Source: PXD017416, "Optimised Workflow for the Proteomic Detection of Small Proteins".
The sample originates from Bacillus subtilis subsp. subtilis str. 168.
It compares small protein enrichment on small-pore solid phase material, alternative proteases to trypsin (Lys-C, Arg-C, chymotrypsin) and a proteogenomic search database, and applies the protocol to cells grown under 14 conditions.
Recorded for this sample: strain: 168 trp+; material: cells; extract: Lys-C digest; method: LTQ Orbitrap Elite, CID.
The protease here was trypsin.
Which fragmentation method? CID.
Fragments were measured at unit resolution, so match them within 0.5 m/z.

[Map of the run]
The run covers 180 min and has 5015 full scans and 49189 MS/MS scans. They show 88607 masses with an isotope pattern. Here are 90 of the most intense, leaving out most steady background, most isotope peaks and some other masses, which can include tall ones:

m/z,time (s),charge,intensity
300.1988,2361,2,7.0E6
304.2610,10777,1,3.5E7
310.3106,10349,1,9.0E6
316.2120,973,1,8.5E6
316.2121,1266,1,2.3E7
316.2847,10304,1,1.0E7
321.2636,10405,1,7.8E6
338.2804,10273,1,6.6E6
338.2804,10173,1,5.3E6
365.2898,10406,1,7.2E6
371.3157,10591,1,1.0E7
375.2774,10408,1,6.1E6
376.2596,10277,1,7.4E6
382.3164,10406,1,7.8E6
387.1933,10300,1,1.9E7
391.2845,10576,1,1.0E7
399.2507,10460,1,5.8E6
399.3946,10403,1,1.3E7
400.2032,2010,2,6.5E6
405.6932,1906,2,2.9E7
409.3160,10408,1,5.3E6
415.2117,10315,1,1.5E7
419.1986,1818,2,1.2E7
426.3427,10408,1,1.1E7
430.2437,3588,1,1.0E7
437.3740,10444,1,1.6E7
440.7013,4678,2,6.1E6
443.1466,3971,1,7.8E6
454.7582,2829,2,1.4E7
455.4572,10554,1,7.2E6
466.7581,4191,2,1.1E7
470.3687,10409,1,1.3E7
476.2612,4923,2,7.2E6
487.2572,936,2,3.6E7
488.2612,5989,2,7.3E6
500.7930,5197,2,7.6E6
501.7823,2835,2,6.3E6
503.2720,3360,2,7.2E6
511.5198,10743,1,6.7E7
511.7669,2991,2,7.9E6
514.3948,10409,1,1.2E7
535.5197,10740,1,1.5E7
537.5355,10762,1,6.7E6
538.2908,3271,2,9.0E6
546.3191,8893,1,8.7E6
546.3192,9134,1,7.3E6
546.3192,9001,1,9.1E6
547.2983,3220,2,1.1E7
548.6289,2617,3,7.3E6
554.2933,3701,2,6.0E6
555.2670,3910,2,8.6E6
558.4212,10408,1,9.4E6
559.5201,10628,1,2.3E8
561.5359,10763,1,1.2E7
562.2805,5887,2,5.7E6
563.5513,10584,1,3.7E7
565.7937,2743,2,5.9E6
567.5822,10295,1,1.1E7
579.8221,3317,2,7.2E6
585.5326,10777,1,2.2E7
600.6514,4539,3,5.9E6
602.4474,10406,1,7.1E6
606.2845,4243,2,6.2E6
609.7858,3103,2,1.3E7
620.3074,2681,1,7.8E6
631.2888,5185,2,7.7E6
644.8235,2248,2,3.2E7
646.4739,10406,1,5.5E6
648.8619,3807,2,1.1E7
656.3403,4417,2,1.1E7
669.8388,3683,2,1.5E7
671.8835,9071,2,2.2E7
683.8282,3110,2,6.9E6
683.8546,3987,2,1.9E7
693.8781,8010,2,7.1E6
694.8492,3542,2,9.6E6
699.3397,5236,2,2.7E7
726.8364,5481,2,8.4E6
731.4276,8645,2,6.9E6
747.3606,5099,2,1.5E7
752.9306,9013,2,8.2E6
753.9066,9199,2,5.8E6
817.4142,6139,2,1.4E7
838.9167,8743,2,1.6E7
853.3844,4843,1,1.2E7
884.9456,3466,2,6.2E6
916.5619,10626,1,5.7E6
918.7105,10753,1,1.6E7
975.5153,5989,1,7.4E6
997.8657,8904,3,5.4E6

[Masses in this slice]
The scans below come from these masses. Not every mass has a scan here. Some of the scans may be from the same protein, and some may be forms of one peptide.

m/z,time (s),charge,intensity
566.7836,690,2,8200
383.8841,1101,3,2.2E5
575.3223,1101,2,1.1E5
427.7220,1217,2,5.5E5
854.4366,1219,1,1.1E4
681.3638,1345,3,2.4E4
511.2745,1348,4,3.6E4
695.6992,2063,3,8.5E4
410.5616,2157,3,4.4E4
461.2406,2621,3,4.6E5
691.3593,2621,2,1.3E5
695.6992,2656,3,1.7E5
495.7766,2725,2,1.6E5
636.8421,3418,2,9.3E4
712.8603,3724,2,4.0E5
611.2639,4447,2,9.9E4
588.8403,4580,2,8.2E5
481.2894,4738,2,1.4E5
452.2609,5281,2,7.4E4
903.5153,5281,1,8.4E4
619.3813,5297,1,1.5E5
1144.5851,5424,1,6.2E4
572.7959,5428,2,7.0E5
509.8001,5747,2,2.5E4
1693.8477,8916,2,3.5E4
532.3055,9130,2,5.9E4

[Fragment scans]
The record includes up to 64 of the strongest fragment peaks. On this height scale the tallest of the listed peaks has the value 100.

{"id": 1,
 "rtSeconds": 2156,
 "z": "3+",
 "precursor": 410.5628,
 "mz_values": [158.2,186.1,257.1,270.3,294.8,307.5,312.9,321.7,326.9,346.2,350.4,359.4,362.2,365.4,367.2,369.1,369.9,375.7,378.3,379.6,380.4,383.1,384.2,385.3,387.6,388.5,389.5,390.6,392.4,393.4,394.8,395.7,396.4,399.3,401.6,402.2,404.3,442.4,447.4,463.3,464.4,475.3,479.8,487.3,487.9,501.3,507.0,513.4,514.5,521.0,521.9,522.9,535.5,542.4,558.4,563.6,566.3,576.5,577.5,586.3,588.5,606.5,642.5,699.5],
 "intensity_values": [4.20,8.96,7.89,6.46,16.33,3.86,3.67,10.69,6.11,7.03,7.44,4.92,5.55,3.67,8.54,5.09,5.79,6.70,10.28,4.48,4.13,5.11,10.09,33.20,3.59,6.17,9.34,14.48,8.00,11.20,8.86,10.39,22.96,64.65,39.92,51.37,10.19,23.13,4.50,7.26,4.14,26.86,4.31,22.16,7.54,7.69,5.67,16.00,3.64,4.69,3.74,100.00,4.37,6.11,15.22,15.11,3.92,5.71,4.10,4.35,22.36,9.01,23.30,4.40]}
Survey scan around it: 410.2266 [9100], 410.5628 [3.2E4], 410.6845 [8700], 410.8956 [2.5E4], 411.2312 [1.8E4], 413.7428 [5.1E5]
Identified fragments: 475.3 is y4 | 588.5 is y5 | 294.8 is y5^2 | 359.4 is y6^2 | 394.8 is y7^2 | 442.4 is b4 | 513.4 is b5 | 642.5 is b6 | 321.7 is b6^2 | 378.3 is b7^2 | 507.0 is b9^2 | 514.5 is b5 M+1
Hits: {"KEAIAELEQAK": "99%"}
From: Large ribosomal subunit protein bL9 (rplI, P37437)

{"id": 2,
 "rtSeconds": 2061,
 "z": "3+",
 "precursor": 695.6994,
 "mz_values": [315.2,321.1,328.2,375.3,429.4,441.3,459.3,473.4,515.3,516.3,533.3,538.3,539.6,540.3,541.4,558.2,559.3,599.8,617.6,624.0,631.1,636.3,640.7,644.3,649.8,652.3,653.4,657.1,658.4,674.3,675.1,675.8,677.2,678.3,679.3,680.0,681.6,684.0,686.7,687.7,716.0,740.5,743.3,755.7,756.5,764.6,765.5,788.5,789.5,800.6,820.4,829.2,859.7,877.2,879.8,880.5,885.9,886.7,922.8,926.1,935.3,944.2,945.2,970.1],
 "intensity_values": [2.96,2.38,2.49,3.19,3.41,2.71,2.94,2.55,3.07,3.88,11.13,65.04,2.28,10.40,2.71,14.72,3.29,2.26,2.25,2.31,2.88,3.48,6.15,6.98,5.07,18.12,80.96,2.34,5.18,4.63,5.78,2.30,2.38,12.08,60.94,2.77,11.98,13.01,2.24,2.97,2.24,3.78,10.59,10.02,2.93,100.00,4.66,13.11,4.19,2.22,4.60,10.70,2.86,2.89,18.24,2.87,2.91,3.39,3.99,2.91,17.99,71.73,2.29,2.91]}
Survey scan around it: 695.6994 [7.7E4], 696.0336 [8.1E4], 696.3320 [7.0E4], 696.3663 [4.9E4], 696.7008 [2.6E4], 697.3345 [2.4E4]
Identified fragments: 315.2 is y3 | 644.3 is y6 | 788.5 is y8 | 538.3 is y11^2 | 716.0 is y15^2 | 764.6 is y16^2 | 829.2 is y17^2 | 879.8 is y18^2 | 944.2 is y19^2 | 328.2 is b3 | 558.2 is b5 | 678.3 is y14-H2O^2 | 755.7 is y16-H2O^2 | 540.3 is b5-H2O | 684.0 is b14-H2O^2 | 541.4 is b5-H2O M+1 | 559.3 is b5 M+1 | 789.5 is y8 M+1
Hits: {"VVETEPGIKGDTASGGTK[+43.0058]PAK": "50%", "VVETEPGIK[+43.0058]GDTASGGTKPAK": "30%"}
From: Elongation factor P (efp, P49778), if the peptide is right

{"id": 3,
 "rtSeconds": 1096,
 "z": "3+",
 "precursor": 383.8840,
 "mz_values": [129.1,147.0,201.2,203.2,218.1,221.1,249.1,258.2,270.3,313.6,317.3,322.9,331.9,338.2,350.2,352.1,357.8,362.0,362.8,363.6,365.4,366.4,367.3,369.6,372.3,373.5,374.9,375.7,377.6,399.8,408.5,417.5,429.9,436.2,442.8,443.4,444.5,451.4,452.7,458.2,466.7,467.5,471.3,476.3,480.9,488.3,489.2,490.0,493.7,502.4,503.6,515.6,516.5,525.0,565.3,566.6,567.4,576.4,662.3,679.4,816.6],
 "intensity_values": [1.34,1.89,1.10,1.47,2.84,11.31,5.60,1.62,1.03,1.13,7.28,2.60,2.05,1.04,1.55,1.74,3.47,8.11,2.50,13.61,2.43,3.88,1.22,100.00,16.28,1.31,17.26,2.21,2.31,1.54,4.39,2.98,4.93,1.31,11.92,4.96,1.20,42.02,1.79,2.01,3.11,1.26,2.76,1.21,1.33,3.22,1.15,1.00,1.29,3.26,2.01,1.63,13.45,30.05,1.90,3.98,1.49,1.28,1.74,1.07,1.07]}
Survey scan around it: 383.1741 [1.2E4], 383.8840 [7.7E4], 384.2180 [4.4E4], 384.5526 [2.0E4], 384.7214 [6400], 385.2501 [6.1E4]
Identified fragments: 218.1 is y2 | 317.3 is y3 | 488.3 is y4 | 451.4 is y8^2 | 525.0 is y9^2 | 249.1 is b2 | 331.9 is b6^2 | 417.5 is b7^2 | 466.7 is b8^2 | 502.4 is b9^2 | 471.3 is y4-NH3 | 221.1 is a2 | 442.8 is y8-NH3^2 or y8-H2O^2 | 489.2 is y4 M+1
Hits: {"TFRAGEK[+43.0058]VAK": "90%"}
From: Elongation factor P (efp, P49778)

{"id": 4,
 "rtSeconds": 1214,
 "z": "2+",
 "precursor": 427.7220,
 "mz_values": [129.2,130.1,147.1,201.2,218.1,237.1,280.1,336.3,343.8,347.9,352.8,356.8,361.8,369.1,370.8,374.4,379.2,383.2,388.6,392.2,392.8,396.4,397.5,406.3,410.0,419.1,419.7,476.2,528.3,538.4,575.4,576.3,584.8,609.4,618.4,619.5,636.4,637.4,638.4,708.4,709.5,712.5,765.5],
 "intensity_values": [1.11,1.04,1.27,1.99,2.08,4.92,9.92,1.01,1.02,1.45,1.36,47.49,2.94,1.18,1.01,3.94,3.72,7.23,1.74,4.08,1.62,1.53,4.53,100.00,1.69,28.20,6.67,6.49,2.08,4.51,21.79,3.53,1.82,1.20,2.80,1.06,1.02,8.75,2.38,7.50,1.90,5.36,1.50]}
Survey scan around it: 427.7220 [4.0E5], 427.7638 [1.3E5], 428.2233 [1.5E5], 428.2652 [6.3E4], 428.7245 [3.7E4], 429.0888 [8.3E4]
Identified fragments: 476.2 is y4 | 575.4 is y5 | 712.5 is y6 | 356.8 is y6^2 | 280.1 is b2 | 379.2 is b3 | 383.2 is b6^2 | 618.4 is b5-H2O | 576.3 is y5 M+1 | 619.5 is b5-H2O M+1
Hits: {"[+43.0058]-VHVKEEA": "90%"}
From: Large ribosomal subunit protein bL9 (rplI, P37437)

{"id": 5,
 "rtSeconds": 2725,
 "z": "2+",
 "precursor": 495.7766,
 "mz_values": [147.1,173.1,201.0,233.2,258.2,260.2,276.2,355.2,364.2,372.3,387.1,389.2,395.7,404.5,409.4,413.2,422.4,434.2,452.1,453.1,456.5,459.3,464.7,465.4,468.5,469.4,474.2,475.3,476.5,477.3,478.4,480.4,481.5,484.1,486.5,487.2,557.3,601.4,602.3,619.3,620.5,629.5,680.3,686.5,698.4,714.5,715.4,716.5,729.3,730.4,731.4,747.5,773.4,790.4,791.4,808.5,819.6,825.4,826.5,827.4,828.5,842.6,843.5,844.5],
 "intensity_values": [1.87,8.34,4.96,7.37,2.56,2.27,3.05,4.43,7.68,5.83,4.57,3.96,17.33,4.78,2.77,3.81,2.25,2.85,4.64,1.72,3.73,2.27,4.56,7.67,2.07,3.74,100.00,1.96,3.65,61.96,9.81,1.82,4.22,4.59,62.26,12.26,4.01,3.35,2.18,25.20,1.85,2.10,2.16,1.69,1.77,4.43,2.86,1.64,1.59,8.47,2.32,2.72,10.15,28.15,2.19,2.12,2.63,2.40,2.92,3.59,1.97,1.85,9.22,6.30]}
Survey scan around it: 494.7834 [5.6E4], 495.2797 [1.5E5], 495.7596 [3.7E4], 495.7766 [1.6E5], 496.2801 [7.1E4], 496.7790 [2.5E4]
Identified fragments: 147.1 is y1 | 276.2 is y2 | 389.2 is y3 | 619.3 is y5 | 790.4 is y6 | 395.7 is y6^2 | 201.0 is b2 | 715.4 is b6 | 844.5 is b7 | 258.2 is y2-H2O | 601.4 is y5-H2O | 773.4 is y6-NH3 | 355.2 is b3-NH3 | 484.1 is b4-NH3 | 698.4 is b6-NH3 | 826.5 is b7-H2O | 827.4 is b7-NH3 | 173.1 is a2 | 486.5 is precursor-H2O^2 | 620.5 is y5 M+1 | 716.5 is b6 M+1 | 791.4 is y6 M+1 | 828.5 is b7-NH3 M+1
Hits: {"SLK[+43.0058]ETLEK": "90%"}
From: Large ribosomal subunit protein bL9 (rplI, P37437)

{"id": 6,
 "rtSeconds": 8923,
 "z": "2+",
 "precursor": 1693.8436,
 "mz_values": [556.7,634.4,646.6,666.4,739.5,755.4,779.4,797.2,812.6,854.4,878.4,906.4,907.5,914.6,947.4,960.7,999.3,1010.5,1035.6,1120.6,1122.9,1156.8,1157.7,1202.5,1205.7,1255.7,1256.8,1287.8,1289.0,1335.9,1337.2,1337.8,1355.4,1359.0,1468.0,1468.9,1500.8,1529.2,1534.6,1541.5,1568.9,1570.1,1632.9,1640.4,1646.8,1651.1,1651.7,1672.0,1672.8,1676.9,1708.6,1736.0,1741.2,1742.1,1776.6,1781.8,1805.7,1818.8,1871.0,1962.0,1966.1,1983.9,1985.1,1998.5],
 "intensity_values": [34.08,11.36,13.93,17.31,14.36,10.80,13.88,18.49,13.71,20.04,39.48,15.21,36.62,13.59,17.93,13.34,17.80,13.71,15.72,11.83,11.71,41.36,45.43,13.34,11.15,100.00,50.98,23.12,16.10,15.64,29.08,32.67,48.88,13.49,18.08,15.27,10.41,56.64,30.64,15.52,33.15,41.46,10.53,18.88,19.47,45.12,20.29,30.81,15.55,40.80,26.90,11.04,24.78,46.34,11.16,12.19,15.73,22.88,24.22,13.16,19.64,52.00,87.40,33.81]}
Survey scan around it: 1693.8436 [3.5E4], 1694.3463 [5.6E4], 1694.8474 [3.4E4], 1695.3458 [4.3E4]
Identified fragments: 739.5 is y7 | 854.4 is y8 | 1156.8 is y11 | 1255.7 is y12 | 1468.0 is y14 | 1568.9 is y15 | 1983.9 is y19 | 1010.5 is b10 | 1157.7 is b11 | 1646.8 is b15 | 1818.8 is b17 | 1287.8 is b12-NH3 | 1500.8 is b14-NH3 | 1256.8 is y12 M+1 | 1468.9 is y14 M+1
Hits: {"TETGLVVNVPFFVNEGDTLVVNTSDGSYVSRA": "90%"}
From: Elongation factor P (efp, P49778)

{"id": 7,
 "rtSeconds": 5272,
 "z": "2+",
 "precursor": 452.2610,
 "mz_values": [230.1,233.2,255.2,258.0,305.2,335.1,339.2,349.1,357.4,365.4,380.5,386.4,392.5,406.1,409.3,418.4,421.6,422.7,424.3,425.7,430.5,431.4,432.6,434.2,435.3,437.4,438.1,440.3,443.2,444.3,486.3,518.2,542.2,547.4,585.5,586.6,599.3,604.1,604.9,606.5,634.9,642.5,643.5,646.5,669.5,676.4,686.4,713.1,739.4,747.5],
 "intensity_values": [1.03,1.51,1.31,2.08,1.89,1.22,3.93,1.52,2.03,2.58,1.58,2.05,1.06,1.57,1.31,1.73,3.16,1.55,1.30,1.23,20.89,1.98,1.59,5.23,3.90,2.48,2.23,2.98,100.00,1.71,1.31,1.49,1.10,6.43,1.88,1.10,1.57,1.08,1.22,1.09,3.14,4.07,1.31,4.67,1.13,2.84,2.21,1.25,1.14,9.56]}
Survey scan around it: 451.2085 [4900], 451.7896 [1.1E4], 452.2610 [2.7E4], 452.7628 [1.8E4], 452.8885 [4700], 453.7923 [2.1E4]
Identified fragments: 547.4 is y5 | 646.5 is y6 | 747.5 is y7 | 357.4 is b3 | 686.4 is b6 | 339.2 is b3-H2O | 443.2 is precursor-H2O^2
Hits: {"[+43.0058]-LTVELSAK": "85%"}
From: Large ribosomal subunit protein bL9 (rplI, P37437)

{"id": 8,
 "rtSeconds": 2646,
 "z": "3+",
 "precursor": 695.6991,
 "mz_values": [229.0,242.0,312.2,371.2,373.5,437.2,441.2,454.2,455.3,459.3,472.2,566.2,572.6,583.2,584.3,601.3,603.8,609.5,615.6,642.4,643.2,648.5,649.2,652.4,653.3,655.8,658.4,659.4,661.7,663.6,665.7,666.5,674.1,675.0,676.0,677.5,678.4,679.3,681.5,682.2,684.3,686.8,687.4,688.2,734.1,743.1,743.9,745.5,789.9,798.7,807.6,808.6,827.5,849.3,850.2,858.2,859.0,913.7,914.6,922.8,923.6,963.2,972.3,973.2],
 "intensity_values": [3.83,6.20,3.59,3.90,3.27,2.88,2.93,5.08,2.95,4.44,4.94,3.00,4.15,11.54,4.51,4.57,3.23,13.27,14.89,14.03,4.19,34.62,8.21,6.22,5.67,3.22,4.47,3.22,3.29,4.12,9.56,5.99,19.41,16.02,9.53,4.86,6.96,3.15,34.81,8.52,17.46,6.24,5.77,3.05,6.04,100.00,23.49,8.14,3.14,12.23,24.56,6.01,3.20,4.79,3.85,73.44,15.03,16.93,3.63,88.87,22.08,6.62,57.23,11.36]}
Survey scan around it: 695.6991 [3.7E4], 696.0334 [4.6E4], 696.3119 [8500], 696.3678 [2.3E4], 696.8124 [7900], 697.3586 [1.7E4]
Identified fragments: 658.4 is y7 | 745.5 is y8 | 459.3 is y10^2 | 609.5 is y13^2 | 665.7 is y14^2 | 807.6 is y17^2 | 858.2 is y18^2 | 922.8 is y19^2 | 615.6 is y19^3 | 972.3 is y20^2 | 648.5 is y20^3 | 371.2 is b3 | 472.2 is b4 | 913.7 is y19-H2O^2 | 454.2 is b4-H2O | 743.1 is y16^2 or b15^2
Hits: {"[+43.0058]-VVETEPGIKGDTASGGTKPAK": "80%"}
From: Elongation factor P (efp, P49778), if the peptide is right

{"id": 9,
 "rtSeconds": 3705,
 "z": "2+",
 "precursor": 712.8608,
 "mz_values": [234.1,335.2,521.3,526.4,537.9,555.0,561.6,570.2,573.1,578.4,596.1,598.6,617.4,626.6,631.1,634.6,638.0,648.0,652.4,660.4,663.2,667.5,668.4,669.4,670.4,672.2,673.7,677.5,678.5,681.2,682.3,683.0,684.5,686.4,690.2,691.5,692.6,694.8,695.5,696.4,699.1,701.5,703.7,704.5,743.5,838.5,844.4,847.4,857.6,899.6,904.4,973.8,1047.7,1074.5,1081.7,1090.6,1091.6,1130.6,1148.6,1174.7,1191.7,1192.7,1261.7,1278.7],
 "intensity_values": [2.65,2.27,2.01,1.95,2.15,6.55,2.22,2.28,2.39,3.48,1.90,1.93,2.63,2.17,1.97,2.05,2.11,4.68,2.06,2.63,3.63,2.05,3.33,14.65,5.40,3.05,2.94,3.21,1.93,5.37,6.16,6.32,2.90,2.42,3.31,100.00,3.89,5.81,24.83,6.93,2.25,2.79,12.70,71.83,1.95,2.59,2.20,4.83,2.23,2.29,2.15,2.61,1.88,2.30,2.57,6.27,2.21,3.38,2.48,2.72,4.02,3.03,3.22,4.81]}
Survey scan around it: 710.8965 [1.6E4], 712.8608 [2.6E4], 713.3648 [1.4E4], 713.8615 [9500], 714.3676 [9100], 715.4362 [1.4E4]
Identified fragments: 234.1 is y2 | 335.2 is y3 | 521.3 is y5 | 578.4 is y6 | 838.5 is y8 | 555.0 is y11^2 | 648.0 is y13^2 | 847.4 is b8 | 904.4 is b9 | 1090.6 is b11 | 1191.7 is b12 | 1278.7 is b13 | 570.2 is b6-NH3 | 1174.7 is b12-NH3 | 1261.7 is b13-NH3 | 703.7 is precursor-H2O^2 | 1192.7 is b12 M+1
Hits: {"[+43.0058]-SGEGGRLFGSVTSK": "85%"}
From: Large ribosomal subunit protein bL9 (rplI, P37437)

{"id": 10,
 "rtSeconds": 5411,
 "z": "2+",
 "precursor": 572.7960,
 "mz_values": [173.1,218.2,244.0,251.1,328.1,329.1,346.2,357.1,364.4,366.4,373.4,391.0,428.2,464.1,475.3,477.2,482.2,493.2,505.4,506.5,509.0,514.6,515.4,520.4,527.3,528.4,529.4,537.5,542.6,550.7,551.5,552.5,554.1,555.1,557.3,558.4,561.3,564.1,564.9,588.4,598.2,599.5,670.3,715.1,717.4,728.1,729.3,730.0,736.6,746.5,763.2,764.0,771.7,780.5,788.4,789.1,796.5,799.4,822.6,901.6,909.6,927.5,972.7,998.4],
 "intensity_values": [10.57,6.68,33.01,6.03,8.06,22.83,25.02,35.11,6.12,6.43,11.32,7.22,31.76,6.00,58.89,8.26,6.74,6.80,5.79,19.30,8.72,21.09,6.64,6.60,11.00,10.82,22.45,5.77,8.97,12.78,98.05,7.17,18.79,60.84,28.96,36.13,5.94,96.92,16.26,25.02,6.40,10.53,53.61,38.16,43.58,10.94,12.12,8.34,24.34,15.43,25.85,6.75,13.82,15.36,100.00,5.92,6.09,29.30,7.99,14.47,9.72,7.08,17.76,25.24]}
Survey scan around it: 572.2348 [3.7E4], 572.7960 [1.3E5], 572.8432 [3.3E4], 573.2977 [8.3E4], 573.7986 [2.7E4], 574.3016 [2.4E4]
Relative to scan 1, this peptide measures about 85.09 Da lighter. Shared peaks include that scan's y4 and y5. Moved by the same mass: scan 1's b4 to 357.1 (b3 here), b5 to 428.2 (b4 here), b6 to 557.3 (b5 here).
Identified fragments: 218.2 is y2 | 346.2 is y3 | 475.3 is y4 | 588.4 is y5 | 717.4 is y6 | 788.4 is y7 | 901.6 is y8 | 972.7 is y9 | 173.1 is b1 | 244.0 is b2 | 357.1 is b3 | 428.2 is b4 | 557.3 is b5 | 670.3 is b6 | 799.4 is b7 | 927.5 is b8 | 998.4 is b9 | 329.1 is a3 or y3-NH3 | 564.1 is precursor-H2O^2
Hits: {"[+43.0058]-EAIAELEQAK": "90%"}
From: Large ribosomal subunit protein bL9 (rplI, P37437)

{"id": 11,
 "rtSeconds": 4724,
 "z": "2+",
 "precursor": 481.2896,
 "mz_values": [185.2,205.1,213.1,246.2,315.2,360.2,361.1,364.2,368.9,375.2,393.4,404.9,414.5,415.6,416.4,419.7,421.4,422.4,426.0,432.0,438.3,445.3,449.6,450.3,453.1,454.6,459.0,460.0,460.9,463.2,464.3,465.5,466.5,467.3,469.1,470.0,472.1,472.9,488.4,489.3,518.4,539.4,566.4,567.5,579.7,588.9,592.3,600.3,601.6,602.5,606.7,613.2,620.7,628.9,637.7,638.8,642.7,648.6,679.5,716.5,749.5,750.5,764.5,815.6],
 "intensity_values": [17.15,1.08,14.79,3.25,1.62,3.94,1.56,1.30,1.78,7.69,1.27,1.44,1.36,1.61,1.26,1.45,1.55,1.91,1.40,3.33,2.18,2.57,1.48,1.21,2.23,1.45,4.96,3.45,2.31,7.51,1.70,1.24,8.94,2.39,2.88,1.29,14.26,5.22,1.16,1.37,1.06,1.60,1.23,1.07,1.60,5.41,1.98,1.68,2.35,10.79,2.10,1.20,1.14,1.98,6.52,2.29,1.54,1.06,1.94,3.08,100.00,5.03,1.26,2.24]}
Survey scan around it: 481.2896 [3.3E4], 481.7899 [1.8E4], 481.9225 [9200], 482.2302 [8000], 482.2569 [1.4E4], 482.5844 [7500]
Identified fragments: 246.2 is y2 | 602.5 is y5 | 749.5 is y6 | 375.2 is y6^2 | 432.0 is y7^2 | 213.1 is b2 | 360.2 is b3 | 601.6 is b5 | 716.5 is b6 | 815.6 is b7 | 185.2 is a2 | 472.1 is precursor-H2O^2 | 750.5 is y6 M+1
Hits: {"VIFLQDVK": "99%"}
From: Large ribosomal subunit protein bL9 (rplI, P37437)

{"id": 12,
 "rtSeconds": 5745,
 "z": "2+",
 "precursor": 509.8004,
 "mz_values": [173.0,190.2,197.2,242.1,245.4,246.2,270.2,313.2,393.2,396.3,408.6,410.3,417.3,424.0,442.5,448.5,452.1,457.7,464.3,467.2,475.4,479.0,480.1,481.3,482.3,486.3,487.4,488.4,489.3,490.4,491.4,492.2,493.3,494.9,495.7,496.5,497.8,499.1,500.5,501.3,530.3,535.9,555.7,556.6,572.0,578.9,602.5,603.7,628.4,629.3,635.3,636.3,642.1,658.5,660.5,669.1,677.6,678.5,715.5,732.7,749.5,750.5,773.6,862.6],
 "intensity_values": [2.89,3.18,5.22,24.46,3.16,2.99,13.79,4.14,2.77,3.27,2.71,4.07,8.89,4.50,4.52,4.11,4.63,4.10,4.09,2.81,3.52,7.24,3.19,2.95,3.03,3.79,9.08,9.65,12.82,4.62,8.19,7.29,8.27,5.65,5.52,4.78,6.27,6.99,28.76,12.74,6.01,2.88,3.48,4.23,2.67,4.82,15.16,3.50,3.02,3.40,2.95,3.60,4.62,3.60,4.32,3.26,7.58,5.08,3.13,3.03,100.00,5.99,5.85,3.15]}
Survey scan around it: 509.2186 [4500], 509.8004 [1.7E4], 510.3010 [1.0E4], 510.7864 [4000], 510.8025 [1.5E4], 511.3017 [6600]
Against scan 11, this peptide measures about 57.02 Da heavier. Shared peaks include scan 11's y2, y5 and y6. Shifted by that mass: that scan's b2 to 270.2, b3 to 417.3, b5 to 658.5, b6 to 773.6.
Identified fragments: 246.2 is y2 | 489.3 is y4 | 602.5 is y5 | 749.5 is y6 | 862.6 is y7 | 270.2 is b2 | 417.3 is b3 | 658.5 is b5 | 773.6 is b6 | 242.1 is a2 | 490.4 is y4 M+1 | 750.5 is y6 M+1
Hits: {"[+57.0215]-VIFLQDVK": "85%"}
From: Large ribosomal subunit protein bL9 (rplI, P37437)

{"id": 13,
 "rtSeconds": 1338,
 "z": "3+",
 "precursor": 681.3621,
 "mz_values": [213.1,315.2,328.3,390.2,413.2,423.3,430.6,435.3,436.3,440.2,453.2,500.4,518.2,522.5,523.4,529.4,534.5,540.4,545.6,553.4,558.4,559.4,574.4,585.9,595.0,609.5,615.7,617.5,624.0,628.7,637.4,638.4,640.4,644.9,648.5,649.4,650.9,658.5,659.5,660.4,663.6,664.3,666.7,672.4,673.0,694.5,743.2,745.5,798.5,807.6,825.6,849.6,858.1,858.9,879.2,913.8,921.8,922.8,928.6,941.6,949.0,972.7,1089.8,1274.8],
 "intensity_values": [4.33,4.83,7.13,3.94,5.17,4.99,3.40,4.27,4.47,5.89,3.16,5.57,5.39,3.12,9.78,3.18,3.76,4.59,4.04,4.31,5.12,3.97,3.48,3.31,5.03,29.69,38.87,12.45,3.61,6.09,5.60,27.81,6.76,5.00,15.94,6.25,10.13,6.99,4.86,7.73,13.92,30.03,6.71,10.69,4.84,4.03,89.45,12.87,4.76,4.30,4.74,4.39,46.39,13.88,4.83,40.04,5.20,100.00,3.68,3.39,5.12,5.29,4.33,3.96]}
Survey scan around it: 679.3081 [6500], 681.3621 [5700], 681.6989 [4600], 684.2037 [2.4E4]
Identified fragments: 315.2 is y3 | 658.5 is y7 | 745.5 is y8 | 1089.8 is y12 | 545.6 is y12^2 | 609.5 is y13^2 | 743.2 is y16^2 | 858.1 is y18^2 | 922.8 is y19^2 | 615.7 is y19^3 | 648.5 is y20^3 | 328.3 is b3 | 558.4 is b5 | 825.6 is b8 | 540.4 is b5-H2O | 637.4 is b6-H2O | 638.4 is b6-NH3
Hits: {"VVETEPGIKGDTASGGTKPAK": "99%"}
From: Elongation factor P (efp, P49778)

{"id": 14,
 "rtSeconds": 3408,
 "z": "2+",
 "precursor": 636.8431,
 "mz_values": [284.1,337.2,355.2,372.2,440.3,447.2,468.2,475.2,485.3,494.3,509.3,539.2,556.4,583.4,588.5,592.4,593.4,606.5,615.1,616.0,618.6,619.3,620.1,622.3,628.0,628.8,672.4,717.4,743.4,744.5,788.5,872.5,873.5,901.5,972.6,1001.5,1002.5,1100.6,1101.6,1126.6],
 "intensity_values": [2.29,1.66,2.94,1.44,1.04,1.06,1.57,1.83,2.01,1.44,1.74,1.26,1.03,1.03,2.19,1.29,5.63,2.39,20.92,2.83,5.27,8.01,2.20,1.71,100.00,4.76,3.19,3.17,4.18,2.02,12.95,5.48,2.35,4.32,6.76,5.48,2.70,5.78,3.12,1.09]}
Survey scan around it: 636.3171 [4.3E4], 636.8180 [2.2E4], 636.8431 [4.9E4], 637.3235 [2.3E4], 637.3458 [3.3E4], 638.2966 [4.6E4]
Against scan 10, the neutral mass is about 128.09 Da heavier. Recurring here: scan 10's y5, y6, y7, y8 and y9. Moved by the same mass: scan 10's b2 to 372.2 (b3 here), b3 to 485.3 (b4 here), b9 to 1126.6 (b10 here).
Identified fragments: 588.5 is y5 | 717.4 is y6 | 788.5 is y7 | 901.5 is y8 | 972.6 is y9 | 372.2 is b3 | 485.3 is b4 | 1126.6 is b10 | 284.1 is b2-NH3 | 355.2 is b3-NH3 | 628.0 is precursor-H2O^2
Hits: {"[+43.0058]-KEAIAELEQAK": "75%", "K[+43.0058]EAIAELEQAK": "15%"}
From: Large ribosomal subunit protein bL9 (rplI, P37437)

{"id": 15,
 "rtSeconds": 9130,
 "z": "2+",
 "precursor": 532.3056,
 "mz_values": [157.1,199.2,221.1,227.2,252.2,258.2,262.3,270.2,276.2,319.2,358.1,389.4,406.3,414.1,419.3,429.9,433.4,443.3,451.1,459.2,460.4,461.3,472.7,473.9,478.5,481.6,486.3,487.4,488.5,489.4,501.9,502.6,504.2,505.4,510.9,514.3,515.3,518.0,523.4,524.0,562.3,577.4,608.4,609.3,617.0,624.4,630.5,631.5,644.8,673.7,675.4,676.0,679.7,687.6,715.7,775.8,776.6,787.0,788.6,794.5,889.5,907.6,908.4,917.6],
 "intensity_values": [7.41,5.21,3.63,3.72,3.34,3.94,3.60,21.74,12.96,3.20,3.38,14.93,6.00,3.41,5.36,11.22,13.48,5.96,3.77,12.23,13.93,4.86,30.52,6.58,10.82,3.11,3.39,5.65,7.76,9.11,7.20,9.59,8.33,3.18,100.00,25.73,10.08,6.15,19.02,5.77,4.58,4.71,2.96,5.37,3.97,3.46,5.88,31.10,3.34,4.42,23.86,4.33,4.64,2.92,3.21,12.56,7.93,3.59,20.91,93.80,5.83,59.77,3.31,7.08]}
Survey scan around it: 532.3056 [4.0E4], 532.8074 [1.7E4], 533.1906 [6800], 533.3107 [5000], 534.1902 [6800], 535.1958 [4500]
Identified fragments: 276.2 is y2 | 389.4 is y3 | 502.6 is y4 | 631.5 is y5 | 794.5 is y6 | 907.6 is y7 | 157.1 is b1 | 270.2 is b2 | 433.4 is b3 | 562.3 is b4 | 675.4 is b5 | 788.6 is b6 | 917.6 is b7 | 258.2 is y2-H2O | 252.2 is b2-H2O | 523.4 is precursor-H2O^2 | 908.4 is y7 M+1
Hits: {"[+43.0058]-ILYELLEK": "90%"}
From: Uncharacterized protein YydC (yydC, Q45599)

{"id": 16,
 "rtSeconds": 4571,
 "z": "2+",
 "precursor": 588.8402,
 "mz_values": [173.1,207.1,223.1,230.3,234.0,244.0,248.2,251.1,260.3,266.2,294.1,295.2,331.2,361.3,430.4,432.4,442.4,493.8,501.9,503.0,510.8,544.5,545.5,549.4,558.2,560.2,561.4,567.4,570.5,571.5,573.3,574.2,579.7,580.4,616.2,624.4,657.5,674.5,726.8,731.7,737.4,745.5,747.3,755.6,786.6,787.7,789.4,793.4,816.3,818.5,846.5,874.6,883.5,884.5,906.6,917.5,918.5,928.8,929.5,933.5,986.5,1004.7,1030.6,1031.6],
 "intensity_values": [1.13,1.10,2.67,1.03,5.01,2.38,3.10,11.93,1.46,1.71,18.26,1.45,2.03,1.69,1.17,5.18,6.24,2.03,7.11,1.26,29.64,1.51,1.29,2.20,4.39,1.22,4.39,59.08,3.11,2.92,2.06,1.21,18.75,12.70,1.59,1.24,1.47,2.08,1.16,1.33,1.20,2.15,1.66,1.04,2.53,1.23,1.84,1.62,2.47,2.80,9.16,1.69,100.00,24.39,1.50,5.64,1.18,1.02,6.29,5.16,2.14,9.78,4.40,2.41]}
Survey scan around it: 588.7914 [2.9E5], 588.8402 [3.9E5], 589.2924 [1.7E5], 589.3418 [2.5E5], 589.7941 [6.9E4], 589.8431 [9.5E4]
Identified fragments: 558.2 is y5 | 786.6 is y7 | 883.5 is y8 | 442.4 is y8^2 | 510.8 is y9^2 | 294.1 is b2 | 818.5 is b7 | 917.5 is b8 | 1030.6 is b9 | 579.7 is precursor-H2O^2 | 787.7 is y7 M+1 | 884.5 is y8 M+1 | 918.5 is b8 M+1 | 1031.6 is b9 M+1
Hits: {"[+43.0058]-LHPEVQAVLK": "85%"}
From: Large ribosomal subunit protein bL9 (rplI, P37437)

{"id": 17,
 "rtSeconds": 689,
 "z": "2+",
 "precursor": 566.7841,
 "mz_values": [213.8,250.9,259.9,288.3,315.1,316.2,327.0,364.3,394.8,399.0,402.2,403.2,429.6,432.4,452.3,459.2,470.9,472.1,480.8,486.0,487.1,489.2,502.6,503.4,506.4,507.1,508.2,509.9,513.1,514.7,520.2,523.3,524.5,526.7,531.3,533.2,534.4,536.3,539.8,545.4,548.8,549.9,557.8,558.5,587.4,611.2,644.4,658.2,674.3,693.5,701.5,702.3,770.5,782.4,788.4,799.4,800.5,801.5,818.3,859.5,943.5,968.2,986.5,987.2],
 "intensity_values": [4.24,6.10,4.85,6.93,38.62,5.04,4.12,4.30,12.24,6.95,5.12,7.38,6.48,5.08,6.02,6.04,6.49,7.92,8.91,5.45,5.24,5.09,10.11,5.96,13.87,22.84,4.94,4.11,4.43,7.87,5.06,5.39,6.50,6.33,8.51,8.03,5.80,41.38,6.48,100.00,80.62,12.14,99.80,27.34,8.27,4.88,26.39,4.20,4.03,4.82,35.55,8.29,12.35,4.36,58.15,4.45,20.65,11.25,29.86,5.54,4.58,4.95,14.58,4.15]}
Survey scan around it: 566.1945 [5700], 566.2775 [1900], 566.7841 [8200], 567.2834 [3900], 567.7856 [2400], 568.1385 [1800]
Identified fragments: 315.1 is y3 | 587.4 is y5 | 644.4 is y6 | 701.5 is y7 | 788.4 is y8 | 394.8 is y8^2 | 859.5 is y9 | 480.8 is y10^2 | 489.2 is b6 | 818.3 is b9 | 986.5 is b11 | 770.5 is y8-H2O | 943.5 is y10-NH3 | 800.5 is b9-H2O | 557.8 is precursor-H2O^2 | 702.3 is y7 M+1 | 801.5 is b9-H2O M+1
Hits: {"GDTASGGTK[+43.0058]PAK": "90%"}
From: Elongation factor P (efp, P49778)

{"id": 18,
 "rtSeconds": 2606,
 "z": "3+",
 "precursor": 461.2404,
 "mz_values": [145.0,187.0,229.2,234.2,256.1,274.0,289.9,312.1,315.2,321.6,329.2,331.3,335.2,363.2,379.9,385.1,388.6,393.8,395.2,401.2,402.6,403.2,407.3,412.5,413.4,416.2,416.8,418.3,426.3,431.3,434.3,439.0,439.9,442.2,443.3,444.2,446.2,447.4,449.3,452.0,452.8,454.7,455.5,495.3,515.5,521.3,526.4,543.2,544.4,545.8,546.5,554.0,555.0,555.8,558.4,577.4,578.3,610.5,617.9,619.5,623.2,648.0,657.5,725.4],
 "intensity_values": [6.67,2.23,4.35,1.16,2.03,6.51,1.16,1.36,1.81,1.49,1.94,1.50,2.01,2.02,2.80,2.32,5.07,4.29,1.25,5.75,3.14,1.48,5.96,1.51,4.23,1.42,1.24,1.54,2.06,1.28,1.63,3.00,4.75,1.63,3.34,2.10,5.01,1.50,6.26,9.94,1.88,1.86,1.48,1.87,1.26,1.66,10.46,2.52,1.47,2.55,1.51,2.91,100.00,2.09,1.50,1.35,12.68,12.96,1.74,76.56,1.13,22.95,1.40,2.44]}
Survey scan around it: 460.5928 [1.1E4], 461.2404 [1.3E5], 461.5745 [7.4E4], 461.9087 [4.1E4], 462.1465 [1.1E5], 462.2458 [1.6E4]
Compared with scan 9, the neutral mass is about 43.01 Da lighter. Shared peaks include scan 9's y3, y6, y11^2 and y13^2.
Identified fragments: 335.2 is y3 | 578.3 is y6 | 725.4 is y7 | 363.2 is y7^2 | 526.4 is y10^2 | 555.0 is y11^2 | 619.5 is y12^2 | 648.0 is y13^2 | 145.0 is b2 | 274.0 is b3 | 610.5 is y12-H2O^2 | 256.1 is b3-H2O
Hits: {"SGEGGRLFGSVTSK": "99%"}
From: Large ribosomal subunit protein bL9 (rplI, P37437)

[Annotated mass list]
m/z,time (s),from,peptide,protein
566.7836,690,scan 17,GDTASGGTK[+43.0058]PAK,efp
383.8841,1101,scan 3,TFRAGEK[+43.0058]VAK,efp
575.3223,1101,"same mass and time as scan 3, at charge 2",TFRAGEK[+43.0058]VAK,efp
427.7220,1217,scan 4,[+43.0058]-VHVKEEA,rplI
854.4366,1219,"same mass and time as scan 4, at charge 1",[+43.0058]-VHVKEEA,rplI
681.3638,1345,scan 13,VVETEPGIKGDTASGGTKPAK,efp
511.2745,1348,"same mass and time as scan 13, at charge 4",VVETEPGIKGDTASGGTKPAK,efp
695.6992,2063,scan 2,VVETEPGIKGDTASGGTK[+43.0058]PAK (uncertain),"efp, if the peptide is right"
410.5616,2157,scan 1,KEAIAELEQAK,rplI
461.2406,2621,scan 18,SGEGGRLFGSVTSK,rplI
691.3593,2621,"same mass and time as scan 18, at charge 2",SGEGGRLFGSVTSK,rplI
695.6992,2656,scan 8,[+43.0058]-VVETEPGIKGDTASGGTKPAK (uncertain),"efp, if the peptide is right"
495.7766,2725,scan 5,SLK[+43.0058]ETLEK,rplI
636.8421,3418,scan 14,[+43.0058]-KEAIAELEQAK (site uncertain),rplI
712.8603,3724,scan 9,[+43.0058]-SGEGGRLFGSVTSK,rplI
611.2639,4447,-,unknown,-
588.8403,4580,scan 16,[+43.0058]-LHPEVQAVLK,rplI
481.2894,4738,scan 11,VIFLQDVK,rplI
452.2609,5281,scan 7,[+43.0058]-LTVELSAK,rplI
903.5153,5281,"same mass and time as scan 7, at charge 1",[+43.0058]-LTVELSAK,rplI
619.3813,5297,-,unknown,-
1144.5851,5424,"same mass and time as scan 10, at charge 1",[+43.0058]-EAIAELEQAK,rplI
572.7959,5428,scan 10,[+43.0058]-EAIAELEQAK,rplI
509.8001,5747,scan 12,[+57.0215]-VIFLQDVK,rplI
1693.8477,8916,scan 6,TETGLVVNVPFFVNEGDTLVVNTSDGSYVSRA,efp
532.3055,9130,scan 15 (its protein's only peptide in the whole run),[+43.0058]-ILYELLEK,yydC (rests on one peptide)

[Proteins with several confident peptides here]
- Scans 1, 4, 5, 7, 9, 10, 11, 12, 14, 16 and 18: 8 peptides of Large ribosomal subunit protein bL9 (rplI, P37437). These scans cover residues 3-10, 56-96 and 133-149 of its 149 residues.
- Scans 3, 6, 13 and 17: 4 peptides of Elongation factor P (efp, P49778). These scans cover residues 53-62 and 133-185 of its 185 residues. Scans 2 and 8 may belong here too.